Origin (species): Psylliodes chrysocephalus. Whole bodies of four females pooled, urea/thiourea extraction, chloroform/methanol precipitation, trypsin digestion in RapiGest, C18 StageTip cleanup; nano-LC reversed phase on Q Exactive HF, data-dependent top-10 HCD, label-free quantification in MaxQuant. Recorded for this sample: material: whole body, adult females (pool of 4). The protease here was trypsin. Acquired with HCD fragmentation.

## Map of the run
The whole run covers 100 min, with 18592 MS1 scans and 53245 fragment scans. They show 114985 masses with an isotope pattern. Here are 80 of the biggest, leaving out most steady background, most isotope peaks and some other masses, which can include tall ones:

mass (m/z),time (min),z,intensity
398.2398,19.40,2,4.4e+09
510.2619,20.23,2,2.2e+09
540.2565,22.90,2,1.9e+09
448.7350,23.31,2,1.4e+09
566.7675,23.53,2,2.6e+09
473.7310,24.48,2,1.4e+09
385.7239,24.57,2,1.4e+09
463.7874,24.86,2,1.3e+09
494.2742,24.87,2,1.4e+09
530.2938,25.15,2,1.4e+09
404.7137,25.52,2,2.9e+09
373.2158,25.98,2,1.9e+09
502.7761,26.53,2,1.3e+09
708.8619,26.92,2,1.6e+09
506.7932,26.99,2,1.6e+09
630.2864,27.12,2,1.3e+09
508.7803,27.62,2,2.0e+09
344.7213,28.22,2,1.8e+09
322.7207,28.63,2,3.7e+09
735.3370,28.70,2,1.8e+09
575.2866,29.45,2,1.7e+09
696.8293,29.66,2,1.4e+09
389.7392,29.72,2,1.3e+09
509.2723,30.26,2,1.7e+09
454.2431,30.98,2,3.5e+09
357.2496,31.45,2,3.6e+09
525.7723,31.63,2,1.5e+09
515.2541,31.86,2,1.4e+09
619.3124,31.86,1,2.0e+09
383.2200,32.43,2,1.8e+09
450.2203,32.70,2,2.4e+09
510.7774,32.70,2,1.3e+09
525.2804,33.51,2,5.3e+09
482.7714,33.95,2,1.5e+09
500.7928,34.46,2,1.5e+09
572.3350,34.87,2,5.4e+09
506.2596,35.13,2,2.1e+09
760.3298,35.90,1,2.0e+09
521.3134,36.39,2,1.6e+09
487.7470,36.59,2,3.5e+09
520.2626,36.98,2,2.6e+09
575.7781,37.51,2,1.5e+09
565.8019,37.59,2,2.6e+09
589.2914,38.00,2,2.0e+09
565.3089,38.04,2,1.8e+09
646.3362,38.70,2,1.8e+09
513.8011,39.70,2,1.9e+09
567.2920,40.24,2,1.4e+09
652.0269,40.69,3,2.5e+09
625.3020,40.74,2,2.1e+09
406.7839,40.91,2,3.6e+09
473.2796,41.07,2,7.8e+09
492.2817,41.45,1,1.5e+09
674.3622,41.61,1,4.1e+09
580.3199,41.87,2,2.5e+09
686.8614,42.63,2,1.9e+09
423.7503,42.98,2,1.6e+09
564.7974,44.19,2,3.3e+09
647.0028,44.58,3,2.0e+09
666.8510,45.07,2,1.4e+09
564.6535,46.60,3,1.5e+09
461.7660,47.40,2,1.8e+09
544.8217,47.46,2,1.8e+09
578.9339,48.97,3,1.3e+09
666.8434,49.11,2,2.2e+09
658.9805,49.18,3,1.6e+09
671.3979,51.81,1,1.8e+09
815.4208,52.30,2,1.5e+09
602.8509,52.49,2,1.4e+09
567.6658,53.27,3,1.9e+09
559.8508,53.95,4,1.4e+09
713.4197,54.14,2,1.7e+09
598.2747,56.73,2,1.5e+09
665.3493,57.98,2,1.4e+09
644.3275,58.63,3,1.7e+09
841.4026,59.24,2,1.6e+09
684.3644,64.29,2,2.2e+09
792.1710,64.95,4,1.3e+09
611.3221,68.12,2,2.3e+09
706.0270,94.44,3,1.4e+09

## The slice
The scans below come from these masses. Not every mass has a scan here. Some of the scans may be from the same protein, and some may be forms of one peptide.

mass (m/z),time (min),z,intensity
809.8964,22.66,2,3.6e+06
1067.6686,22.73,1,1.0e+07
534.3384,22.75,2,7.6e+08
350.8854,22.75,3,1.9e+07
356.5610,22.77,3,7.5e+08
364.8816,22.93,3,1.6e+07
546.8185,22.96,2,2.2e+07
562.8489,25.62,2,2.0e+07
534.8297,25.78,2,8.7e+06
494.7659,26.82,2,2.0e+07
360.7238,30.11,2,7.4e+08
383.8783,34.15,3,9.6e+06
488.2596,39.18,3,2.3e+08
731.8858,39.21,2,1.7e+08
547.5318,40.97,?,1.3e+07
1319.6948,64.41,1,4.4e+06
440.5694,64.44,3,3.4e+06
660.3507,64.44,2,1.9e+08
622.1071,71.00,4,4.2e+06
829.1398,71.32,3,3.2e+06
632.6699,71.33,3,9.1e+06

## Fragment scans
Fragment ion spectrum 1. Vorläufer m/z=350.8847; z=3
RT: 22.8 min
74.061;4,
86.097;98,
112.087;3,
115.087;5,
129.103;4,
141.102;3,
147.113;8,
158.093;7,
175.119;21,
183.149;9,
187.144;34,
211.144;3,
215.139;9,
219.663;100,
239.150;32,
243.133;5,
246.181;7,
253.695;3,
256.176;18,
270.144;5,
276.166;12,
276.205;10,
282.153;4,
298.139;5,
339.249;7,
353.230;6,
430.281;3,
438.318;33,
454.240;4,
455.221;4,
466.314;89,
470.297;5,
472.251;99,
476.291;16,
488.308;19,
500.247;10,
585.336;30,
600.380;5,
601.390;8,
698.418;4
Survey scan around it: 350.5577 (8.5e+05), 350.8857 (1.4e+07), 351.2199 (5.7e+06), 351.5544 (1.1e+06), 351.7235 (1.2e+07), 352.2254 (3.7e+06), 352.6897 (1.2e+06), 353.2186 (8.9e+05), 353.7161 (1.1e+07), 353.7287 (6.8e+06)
What each peak is:
m/z 175.12: y(1)
m/z 276.17: y(2)
m/z 472.25: y(4)
m/z 585.34: y(5)
m/z 698.42: y(6)
m/z 476.29: y(8)++
m/z 256.18: b(2)
m/z 353.23: b(3)
m/z 466.31: b(4)
m/z 158.09: y(1)-NH3
m/z 454.24: y(4)-H2O
m/z 455.22: y(4)-NH3
m/z 239.15: b(2)-NH3
m/z 438.32: a(4)
m/z 183.15: internal PL-CO
m/z 211.14: internal PL
m/z 298.14: internal N[Ammonia-loss]VT
m/z 74.06: T immonium
m/z 86.10: L/I immonium
m/z 112.09: R-NH3 immonium
Leading candidate: VRPLLN[Ammonia-loss]VTR
How sure: 75%
Not ruled out: another sequence or form, probability 25%

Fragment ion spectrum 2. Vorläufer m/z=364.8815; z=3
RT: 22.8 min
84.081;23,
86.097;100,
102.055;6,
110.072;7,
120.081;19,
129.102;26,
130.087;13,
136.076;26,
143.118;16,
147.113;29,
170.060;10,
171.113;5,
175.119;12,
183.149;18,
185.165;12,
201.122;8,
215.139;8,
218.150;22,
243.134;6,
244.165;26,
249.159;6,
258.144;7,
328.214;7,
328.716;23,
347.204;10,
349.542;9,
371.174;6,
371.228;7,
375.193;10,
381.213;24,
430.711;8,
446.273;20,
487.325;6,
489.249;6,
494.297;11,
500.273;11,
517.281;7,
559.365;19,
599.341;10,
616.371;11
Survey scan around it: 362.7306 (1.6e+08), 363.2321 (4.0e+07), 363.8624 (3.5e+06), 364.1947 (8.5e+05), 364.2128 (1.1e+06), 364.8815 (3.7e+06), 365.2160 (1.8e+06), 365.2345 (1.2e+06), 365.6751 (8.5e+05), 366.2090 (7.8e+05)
What each peak is:
m/z 147.11: y(1)
m/z 218.15: y(2)
m/z 381.21: y(3)
m/z 494.30: y(4)
m/z 258.14: b(2)
m/z 371.23: b(3)
m/z 500.27: b(4)
m/z 599.34: b(5)
m/z 129.10: y(1)-H2O
m/z 130.09: y(1)-NH3
m/z 201.12: y(2)-NH3
m/z 215.14: internal EL-CO
m/z 243.13: internal EL
m/z 84.08: K-NH3 immonium
m/z 86.10: L/I immonium
m/z 102.06: E immonium
m/z 136.08: Y immonium
Leading candidate: KELEVLYAK
How sure: 99%
Not ruled out: none in contention

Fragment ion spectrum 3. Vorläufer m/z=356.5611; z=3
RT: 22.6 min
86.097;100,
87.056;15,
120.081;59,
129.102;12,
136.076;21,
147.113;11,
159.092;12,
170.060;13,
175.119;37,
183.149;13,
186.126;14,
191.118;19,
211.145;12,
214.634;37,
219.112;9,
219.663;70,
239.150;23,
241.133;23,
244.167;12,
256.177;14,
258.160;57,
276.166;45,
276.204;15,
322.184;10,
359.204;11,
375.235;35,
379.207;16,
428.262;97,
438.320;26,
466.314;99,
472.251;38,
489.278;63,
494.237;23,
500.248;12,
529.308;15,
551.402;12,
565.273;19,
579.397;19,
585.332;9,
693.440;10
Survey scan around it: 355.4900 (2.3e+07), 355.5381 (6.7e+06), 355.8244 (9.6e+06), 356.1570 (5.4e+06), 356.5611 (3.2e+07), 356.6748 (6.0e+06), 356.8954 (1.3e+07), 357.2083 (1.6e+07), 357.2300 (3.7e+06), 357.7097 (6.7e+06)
What each peak is:
m/z 175.12: y(1)
m/z 276.17: y(2)
m/z 375.24: y(3)
m/z 489.28: y(4)
m/z 256.18: b(2)
m/z 466.31: b(4)
m/z 579.40: b(5)
m/z 693.44: b(6)
m/z 472.25: y(4)-NH3
m/z 585.33: y(5)-NH3
m/z 239.15: b(2)-NH3
m/z 120.08: b(2)-NH3++
m/z 438.32: a(4)
m/z 551.40: a(5)
m/z 183.15: internal PL-CO
m/z 211.15: internal PL
m/z 86.10: L/I immonium
m/z 87.06: N immonium
Leading candidate: VRPLLNVTR
How sure: 99%
Not ruled out: none in contention

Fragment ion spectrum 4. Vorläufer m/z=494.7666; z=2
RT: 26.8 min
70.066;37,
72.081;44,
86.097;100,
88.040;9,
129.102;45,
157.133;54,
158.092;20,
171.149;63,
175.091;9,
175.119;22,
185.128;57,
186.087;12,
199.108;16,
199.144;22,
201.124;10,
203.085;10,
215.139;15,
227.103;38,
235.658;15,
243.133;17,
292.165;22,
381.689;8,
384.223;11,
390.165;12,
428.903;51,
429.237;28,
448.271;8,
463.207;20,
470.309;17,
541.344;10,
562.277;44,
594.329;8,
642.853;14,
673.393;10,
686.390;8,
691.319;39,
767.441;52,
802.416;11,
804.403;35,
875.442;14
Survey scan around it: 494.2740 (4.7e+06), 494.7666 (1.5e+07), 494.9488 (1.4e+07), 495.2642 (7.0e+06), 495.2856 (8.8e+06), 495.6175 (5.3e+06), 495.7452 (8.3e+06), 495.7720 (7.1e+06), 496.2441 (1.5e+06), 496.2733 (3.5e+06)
What each peak is:
m/z 175.12: y(1)
m/z 463.21: y(3)
m/z 562.28: y(4)
m/z 691.32: y(5)
m/z 804.40: y(6)
m/z 875.44: y(7)
m/z 185.13: b(2)
m/z 158.09: y(1)-NH3
m/z 157.13: a(2)
m/z 215.14: internal LQ[Deamidated]-CO
m/z 243.13: internal LQ[Deamidated]
m/z 72.08: V immonium
m/z 86.10: L/I immonium
Leading candidate: LALQ[Deamidated]VC[Carbamidomethyl]QR
How sure: 99%
Not ruled out: none in contention

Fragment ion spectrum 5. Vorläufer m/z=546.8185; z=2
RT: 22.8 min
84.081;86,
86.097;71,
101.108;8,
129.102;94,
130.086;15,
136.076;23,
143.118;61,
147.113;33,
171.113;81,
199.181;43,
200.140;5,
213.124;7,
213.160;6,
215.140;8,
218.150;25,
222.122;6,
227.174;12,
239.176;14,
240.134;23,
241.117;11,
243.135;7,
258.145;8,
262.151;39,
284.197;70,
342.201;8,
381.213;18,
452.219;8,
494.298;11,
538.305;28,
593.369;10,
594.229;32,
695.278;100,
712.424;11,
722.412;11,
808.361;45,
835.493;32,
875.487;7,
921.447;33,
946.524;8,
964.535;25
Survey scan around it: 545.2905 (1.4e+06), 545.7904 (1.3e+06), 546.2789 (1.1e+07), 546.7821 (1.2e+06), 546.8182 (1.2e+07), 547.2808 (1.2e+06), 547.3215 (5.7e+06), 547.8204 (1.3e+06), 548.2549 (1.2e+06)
Same neutral mass as scan 2, in a different charge state and at about the same time. Recurring here: scan 2's b(2), y(1), y(2), y(3) and y(4).
What each peak is:
m/z 147.11: y(1)
m/z 218.15: y(2)
m/z 381.21: y(3)
m/z 494.30: y(4)
m/z 593.37: y(5)
m/z 722.41: y(6)
m/z 835.49: y(7)
m/z 964.54: y(8)
m/z 258.15: b(2)
m/z 712.42: b(6)
m/z 875.49: b(7)
m/z 946.52: b(8)
m/z 129.10: y(1)-H2O
m/z 130.09: y(1)-NH3
m/z 200.14: y(2)-H2O
m/z 240.13: b(2)-H2O
m/z 241.12: b(2)-NH3
m/z 101.11: a(1)
m/z 538.31: precursor-NH3++
m/z 342.20: internal LEV
m/z 84.08: K-NH3 immonium
m/z 86.10: L/I immonium
m/z 136.08: Y immonium
Leading candidate: KELEVLYAK
How sure: 99%
Not ruled out: none in contention

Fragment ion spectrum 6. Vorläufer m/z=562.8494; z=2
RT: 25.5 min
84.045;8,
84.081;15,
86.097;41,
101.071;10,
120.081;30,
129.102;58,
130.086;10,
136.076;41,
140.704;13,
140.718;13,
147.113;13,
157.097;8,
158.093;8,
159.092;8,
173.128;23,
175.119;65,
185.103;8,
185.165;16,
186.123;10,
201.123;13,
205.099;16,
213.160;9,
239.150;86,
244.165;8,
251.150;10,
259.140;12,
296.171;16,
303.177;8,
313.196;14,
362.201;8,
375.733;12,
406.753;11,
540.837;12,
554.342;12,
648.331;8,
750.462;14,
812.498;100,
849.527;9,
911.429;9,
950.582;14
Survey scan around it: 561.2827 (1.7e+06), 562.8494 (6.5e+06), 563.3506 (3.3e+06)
Relative to scan 3, the neutral mass is about 57.02 Da heavier. The peaks in common include that scan's y(1). Moved by the same mass: that scan's b(2) to 313.20, b(6) to 750.46.
What each peak is:
m/z 175.12: y(1)
m/z 812.50: y(7)
m/z 406.75: y(7)++
m/z 157.10: b(1)
m/z 313.20: b(2)
m/z 750.46: b(6)
m/z 375.73: b(6)++
m/z 849.53: b(7)
m/z 950.58: b(8)
m/z 158.09: y(1)-NH3
m/z 259.14: y(2)-NH3
m/z 296.17: b(2)-NH3
m/z 129.10: a(1)
m/z 554.34: precursor-NH3++
m/z 173.13: internal VT-CO
m/z 201.12: internal VT
m/z 86.10: L/I immonium
Leading candidate: [Carbamidomethyl]-VRPLLNVTR
How sure: 75%
Not ruled out: another sequence or form, probability 25%

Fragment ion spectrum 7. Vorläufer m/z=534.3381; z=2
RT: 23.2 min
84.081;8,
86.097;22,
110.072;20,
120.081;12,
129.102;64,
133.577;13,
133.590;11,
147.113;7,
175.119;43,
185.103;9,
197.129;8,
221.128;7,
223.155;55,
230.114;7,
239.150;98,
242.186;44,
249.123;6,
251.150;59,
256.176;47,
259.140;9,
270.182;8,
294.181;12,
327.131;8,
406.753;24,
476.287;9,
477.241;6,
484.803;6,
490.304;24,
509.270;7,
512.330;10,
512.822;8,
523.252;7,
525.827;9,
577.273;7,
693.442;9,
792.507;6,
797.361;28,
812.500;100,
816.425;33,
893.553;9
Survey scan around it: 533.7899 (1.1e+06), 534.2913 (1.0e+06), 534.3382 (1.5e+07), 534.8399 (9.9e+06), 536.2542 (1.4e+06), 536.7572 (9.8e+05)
The same neutral mass as scan 3, in a different charge state. The peaks in common include that scan's b(2), b(6) and y(1).
What each peak is:
m/z 175.12: y(1)
m/z 812.50: y(7)
m/z 406.75: y(7)++
m/z 484.80: y(8)++
m/z 256.18: b(2)
m/z 693.44: b(6)
m/z 792.51: b(7)
m/z 893.55: b(8)
m/z 259.14: y(2)-NH3
m/z 476.29: y(8)-NH3++
m/z 239.15: b(2)-NH3
m/z 525.83: precursor-NH3++
m/z 86.10: L/I immonium
Leading candidate: VRPLLNVTR
How sure: 99%
Not ruled out: none in contention

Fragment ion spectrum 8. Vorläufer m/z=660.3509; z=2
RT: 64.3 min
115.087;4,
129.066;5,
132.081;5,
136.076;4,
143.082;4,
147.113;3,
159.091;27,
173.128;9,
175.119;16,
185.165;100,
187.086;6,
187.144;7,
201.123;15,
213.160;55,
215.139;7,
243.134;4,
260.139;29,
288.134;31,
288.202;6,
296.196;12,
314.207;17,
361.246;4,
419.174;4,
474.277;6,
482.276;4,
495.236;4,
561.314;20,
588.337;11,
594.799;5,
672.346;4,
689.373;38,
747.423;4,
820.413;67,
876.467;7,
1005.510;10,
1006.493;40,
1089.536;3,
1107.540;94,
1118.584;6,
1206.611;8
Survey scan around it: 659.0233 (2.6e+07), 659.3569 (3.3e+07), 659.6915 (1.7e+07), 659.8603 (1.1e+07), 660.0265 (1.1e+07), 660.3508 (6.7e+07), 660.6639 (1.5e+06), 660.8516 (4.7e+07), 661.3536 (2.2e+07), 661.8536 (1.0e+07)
What each peak is:
m/z 175.12: y(1)
m/z 288.20: y(2)
m/z 474.28: y(3)
m/z 561.31: y(4)
m/z 689.37: y(5)
m/z 820.41: y(6)
m/z 1006.49: y(7)
m/z 1107.54: y(8)
m/z 1206.61: y(9)
m/z 213.16: b(2)
m/z 314.21: b(3)
m/z 672.35: y(5)-NH3
m/z 495.24: y(7)-NH3++
m/z 1089.54: y(8)-H2O
m/z 594.80: y(9)-H2O++
m/z 296.20: b(3)-H2O
m/z 482.28: b(4)-H2O
m/z 185.17: a(2)
m/z 173.13: internal VT-CO
m/z 201.12: internal VT
m/z 260.14: internal TW-CO
m/z 288.13: internal TW
m/z 419.17: internal TWM
m/z 159.09: W immonium
Leading candidate: IVTWMQSWIR
How sure: 99%
Not ruled out: none in contention

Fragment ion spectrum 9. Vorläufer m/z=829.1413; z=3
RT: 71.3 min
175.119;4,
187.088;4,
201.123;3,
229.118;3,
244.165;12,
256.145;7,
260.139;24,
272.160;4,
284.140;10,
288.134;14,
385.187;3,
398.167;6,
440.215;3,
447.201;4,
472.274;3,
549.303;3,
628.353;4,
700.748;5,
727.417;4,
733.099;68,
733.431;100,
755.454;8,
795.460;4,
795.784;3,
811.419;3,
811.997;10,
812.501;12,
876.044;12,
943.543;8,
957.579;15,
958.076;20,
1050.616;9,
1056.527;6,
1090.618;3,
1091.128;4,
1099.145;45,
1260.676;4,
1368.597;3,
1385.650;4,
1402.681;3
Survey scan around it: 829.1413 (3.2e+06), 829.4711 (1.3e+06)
What each peak is:
m/z 175.12: y(1)
m/z 812.50: y(7)
m/z 755.45: y(12)++
m/z 812.00: y(13)++
m/z 876.04: y(14)++
m/z 957.58: y(15)++
m/z 1050.62: y(16)++
m/z 700.75: y(16)+++
m/z 1099.15: y(17)++
m/z 733.10: y(17)+++
m/z 288.13: b(2)
m/z 385.19: b(3)
m/z 260.14: a(2)
m/z 447.20: internal PWY
m/z 733.43: y(17)+++ isotope
m/z 958.08: y(15)++ isotope
Leading candidate: TWPWYKLWQKVRPLLNVTR picked at isotope +1
How sure: 90%
Not ruled out: none in contention

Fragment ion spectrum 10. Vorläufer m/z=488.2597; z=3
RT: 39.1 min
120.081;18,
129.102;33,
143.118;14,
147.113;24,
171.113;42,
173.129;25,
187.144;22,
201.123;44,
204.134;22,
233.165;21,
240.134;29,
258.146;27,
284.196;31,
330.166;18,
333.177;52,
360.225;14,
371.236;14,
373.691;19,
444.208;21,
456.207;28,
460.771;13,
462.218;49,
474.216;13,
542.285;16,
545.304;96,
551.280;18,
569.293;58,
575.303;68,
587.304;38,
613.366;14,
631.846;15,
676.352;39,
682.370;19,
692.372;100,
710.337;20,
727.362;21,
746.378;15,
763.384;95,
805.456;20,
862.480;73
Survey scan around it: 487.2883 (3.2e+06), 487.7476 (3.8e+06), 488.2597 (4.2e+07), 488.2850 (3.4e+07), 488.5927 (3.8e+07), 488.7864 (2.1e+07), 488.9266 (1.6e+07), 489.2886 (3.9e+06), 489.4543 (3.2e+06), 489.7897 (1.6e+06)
What each peak is:
m/z 147.11: y(1)
m/z 333.18: y(3)
m/z 462.22: y(4)
m/z 575.30: y(5)
m/z 676.35: y(6)
m/z 763.38: y(7)
m/z 258.15: b(2)
m/z 474.22: b(4)
m/z 587.30: b(5)
m/z 129.10: y(1)-H2O
m/z 444.21: y(4)-H2O
m/z 330.17: y(6)-NH3++
m/z 240.13: b(2)-H2O
m/z 456.21: b(4)-H2O
m/z 569.29: b(5)-H2O
m/z 173.13: internal LS-CO
m/z 201.12: internal LS
Leading candidate: EKTDLLSTLEGEK
How sure: 99%
Not ruled out: none in contention

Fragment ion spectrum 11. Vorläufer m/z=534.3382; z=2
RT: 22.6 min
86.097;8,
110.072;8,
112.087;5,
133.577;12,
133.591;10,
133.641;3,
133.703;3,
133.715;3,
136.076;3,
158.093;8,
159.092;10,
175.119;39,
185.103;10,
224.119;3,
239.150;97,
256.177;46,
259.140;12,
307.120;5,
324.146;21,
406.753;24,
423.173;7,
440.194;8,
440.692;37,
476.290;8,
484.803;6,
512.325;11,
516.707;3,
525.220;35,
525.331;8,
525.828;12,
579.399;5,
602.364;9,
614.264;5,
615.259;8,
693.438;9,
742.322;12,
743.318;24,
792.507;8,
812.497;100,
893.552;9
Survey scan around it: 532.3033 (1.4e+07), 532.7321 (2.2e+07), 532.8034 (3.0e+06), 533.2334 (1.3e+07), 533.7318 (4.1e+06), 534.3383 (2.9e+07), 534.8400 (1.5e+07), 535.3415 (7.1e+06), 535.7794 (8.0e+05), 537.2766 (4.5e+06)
Same precursor as scan 7. Shared peaks include that scan's b(2), b(6), b(7), b(8), y(1), y(7), y(7)++ and y(8)++.
What each peak is:
m/z 175.12: y(1)
m/z 602.36: y(5)
m/z 812.50: y(7)
m/z 406.75: y(7)++
m/z 484.80: y(8)++
m/z 256.18: b(2)
m/z 579.40: b(5)
m/z 693.44: b(6)
m/z 792.51: b(7)
m/z 893.55: b(8)
m/z 158.09: y(1)-NH3
m/z 259.14: y(2)-NH3
m/z 476.29: y(8)-NH3++
m/z 239.15: b(2)-NH3
m/z 525.33: precursor-H2O++
m/z 525.83: precursor-NH3++
m/z 86.10: L/I immonium
m/z 112.09: R-NH3 immonium
Leading candidate: VRPLLNVTR
How sure: 99%
Not ruled out: none in contention

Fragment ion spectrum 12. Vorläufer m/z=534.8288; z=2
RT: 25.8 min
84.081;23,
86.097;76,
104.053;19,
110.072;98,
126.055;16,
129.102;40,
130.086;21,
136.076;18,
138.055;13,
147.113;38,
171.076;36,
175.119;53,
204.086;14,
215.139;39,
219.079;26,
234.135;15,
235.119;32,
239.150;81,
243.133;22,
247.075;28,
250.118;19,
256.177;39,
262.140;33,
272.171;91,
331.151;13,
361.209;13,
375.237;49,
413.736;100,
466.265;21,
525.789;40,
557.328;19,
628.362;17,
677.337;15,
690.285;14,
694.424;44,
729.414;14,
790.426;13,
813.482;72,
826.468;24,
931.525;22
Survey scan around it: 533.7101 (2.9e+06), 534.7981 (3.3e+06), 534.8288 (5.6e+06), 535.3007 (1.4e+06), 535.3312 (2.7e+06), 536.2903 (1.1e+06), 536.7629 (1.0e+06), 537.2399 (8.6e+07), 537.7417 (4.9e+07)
What each peak is:
m/z 175.12: y(1)
m/z 375.24: y(3)
m/z 813.48: y(7)
m/z 256.18: b(2)
m/z 694.42: b(6)
m/z 239.15: b(2)-NH3
m/z 86.10: L/I immonium
Leading candidate: VRPLLN[Deamidated]VTR
How sure: 40%
Not ruled out: another sequence or form, probability 60%

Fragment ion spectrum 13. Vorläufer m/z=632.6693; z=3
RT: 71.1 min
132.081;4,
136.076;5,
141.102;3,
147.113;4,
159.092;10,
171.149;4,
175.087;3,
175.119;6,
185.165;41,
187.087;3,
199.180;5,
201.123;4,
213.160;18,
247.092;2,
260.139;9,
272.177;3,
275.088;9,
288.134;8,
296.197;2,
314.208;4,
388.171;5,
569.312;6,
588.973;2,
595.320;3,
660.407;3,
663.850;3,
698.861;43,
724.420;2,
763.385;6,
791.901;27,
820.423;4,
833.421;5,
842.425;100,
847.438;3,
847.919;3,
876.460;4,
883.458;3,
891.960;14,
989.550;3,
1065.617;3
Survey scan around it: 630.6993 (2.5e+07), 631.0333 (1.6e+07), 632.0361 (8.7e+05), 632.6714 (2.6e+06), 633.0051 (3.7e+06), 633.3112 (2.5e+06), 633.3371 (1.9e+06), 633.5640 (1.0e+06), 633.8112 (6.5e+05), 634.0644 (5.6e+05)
Compared with scan 8, the neutral mass is about 576.30 Da heavier. Recurring here: that scan's b(2), b(3) and y(1).
What each peak is:
m/z 175.12: y(1)
m/z 595.32: y(5)
m/z 569.31: y(9)++
m/z 698.86: y(11)++
m/z 791.90: y(12)++
m/z 842.43: y(13)++
m/z 891.96: y(14)++
m/z 213.16: b(2)
m/z 314.21: b(3)
m/z 833.42: y(13)-H2O++
m/z 296.20: b(3)-H2O
m/z 185.17: a(2)
m/z 201.12: internal VT
m/z 260.14: internal TW-CO
m/z 288.13: internal TW
m/z 136.08: Y immonium
m/z 159.09: W immonium
Leading candidate: IVTWMQSWIRGYLSR
How sure: 98%
Not ruled out: none in contention

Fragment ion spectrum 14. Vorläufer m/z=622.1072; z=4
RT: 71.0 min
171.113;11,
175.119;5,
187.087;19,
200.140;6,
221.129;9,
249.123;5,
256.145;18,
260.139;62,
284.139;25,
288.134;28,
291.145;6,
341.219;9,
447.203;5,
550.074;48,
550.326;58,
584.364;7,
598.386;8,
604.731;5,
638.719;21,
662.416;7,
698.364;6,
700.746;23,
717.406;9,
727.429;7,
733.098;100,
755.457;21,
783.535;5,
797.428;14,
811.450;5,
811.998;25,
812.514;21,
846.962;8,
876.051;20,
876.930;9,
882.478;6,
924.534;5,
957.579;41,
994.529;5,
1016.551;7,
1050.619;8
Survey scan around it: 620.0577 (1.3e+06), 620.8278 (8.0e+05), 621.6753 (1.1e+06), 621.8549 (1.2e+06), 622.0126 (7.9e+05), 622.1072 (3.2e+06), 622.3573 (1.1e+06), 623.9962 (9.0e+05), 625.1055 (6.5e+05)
What each peak is:
m/z 175.12: y(1)
m/z 598.39: y(10)++
m/z 662.42: y(11)++
m/z 755.46: y(12)++
m/z 812.00: y(13)++
m/z 876.05: y(14)++
m/z 584.36: y(14)+++
m/z 957.58: y(15)++
m/z 638.72: y(15)+++
m/z 1050.62: y(16)++
m/z 700.75: y(16)+++
m/z 733.10: y(17)+++
m/z 550.07: y(17)++++
m/z 288.13: b(2)
m/z 260.14: a(2)
m/z 256.15: internal WP-CO
m/z 284.14: internal WP
m/z 341.22: internal LLN
m/z 447.20: internal PWY
m/z 550.33: y(17)++++ isotope
Leading candidate: TWPWYKLWQKVRPLLNVTR picked at isotope +1
How sure: 99%
Not ruled out: none in contention

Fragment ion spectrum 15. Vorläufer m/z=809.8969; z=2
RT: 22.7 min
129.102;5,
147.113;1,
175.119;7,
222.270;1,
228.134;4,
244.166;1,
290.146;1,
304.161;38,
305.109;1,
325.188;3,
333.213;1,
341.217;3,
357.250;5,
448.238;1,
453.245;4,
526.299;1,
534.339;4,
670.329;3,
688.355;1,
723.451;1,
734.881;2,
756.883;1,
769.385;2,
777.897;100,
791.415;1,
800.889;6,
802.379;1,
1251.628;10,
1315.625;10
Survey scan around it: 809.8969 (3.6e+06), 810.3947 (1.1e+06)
What each peak is:
m/z 175.12: y(1)
m/z 304.16: y(2)
m/z 228.13: b(3)
m/z 341.22: b(4)
m/z 526.30: b(6)
m/z 802.38: b(8)
m/z 1315.63: b(12)
m/z 1251.63: b(12)-CH4SO
m/z 777.90: precursor-CH4SO++
m/z 800.89: precursor-H2O++
Leading candidate: AGVLGQM[Oxidation]EELRDER
How sure: 90%
Not ruled out: none in contention

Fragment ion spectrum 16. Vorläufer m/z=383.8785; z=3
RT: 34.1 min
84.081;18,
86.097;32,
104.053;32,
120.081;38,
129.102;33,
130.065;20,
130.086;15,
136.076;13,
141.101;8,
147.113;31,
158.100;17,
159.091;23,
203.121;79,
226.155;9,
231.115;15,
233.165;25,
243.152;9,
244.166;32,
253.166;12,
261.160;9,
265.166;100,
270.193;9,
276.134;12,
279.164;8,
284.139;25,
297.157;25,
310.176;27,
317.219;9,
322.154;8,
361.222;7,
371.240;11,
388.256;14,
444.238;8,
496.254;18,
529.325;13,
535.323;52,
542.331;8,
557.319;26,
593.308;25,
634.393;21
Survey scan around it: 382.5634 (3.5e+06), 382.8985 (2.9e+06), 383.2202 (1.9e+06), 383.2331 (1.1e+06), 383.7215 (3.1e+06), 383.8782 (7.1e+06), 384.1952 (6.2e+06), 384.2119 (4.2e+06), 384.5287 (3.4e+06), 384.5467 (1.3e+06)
What each peak is:
m/z 147.11: y(1)
m/z 310.18: y(2)
m/z 496.25: y(3)
m/z 593.31: y(4)
m/z 297.16: y(4)++
m/z 270.19: b(2)
m/z 371.24: b(3)
m/z 557.32: b(4)
m/z 279.16: b(4)++
m/z 129.10: y(1)-H2O
m/z 130.09: y(1)-NH3
m/z 253.17: b(2)-NH3
m/z 529.33: a(4)
m/z 444.24: internal RTW
m/z 84.08: K-NH3 immonium
m/z 86.10: L/I immonium
m/z 136.08: Y immonium
m/z 159.09: W immonium
Leading candidate: LRTWPWYK
How sure: 99%
Not ruled out: none in contention
Probably co-isolated: MVFAGLK, 2+, precursor 383.22. Ions: b(2) 231.12, y(3) 317.22, y(4) 388.26, y(5) 535.32, y(6) 634.39

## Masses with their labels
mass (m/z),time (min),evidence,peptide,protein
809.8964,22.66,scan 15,AGVLGQM[Oxidation]EELRDER,"Myosin heavy chain, muscle (A0A9P0CBR1)"
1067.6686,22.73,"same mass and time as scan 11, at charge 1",VRPLLNVTR,"Myosin heavy chain, muscle (A0A9P0CBR1)"
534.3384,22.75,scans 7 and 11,VRPLLNVTR,"Myosin heavy chain, muscle (A0A9P0CBR1)"
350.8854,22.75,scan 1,VRPLLN[Ammonia-loss]VTR (uncertain),"Myosin heavy chain, muscle (A0A9P0CBR1), if the peptide is right"
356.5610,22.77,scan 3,VRPLLNVTR,"Myosin heavy chain, muscle (A0A9P0CBR1)"
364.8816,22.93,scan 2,KELEVLYAK,"Myosin heavy chain, muscle (A0A9P0CBR1)"
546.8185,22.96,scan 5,KELEVLYAK,"Myosin heavy chain, muscle (A0A9P0CBR1)"
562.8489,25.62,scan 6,[Carbamidomethyl]-VRPLLNVTR (uncertain),"Myosin heavy chain, muscle (A0A9P0CBR1), if the peptide is right"
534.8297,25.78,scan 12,VRPLLN[Deamidated]VTR (only a guess),"Myosin heavy chain, muscle (A0A9P0CBR1), if the peptide is right"
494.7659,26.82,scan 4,LALQ[Deamidated]VC[Carbamidomethyl]QR,"Myosin heavy chain, muscle (A0A9P0CBR1)"
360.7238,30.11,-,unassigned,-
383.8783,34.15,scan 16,LRTWPWYK,"Myosin heavy chain, muscle (A0A9P0CBR1)"
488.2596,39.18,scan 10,EKTDLLSTLEGEK,"Myosin heavy chain, muscle (A0A9P0CBR1)"
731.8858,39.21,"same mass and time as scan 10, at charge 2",EKTDLLSTLEGEK,"Myosin heavy chain, muscle (A0A9P0CBR1)"
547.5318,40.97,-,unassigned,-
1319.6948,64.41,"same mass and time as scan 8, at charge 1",IVTWMQSWIR,"Myosin heavy chain, muscle (A0A9P0CBR1)"
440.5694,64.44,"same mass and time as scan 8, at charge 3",IVTWMQSWIR,"Myosin heavy chain, muscle (A0A9P0CBR1)"
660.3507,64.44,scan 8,IVTWMQSWIR,"Myosin heavy chain, muscle (A0A9P0CBR1)"
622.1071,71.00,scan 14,TWPWYKLWQKVRPLLNVTR picked at isotope +1,"Myosin heavy chain, muscle (A0A9P0CBR1)"
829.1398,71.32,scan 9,TWPWYKLWQKVRPLLNVTR picked at isotope +1,"Myosin heavy chain, muscle (A0A9P0CBR1)"
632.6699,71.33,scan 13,IVTWMQSWIRGYLSR,"Myosin heavy chain, muscle (A0A9P0CBR1)"

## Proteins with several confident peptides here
- Scans 2, 3, 4, 5, 7, 8, 9, 10, 11, 13, 14, 15 and 16: 9 peptides of Myosin heavy chain, muscle (PSYICH_LOCUS1747, A0A9P0CBR1). These scans cover residues 764-777, 781-795, 806-813, 821-841, 868-876 and 880-892 of its 1962 residues. Scans 1, 6 and 12 may belong here too.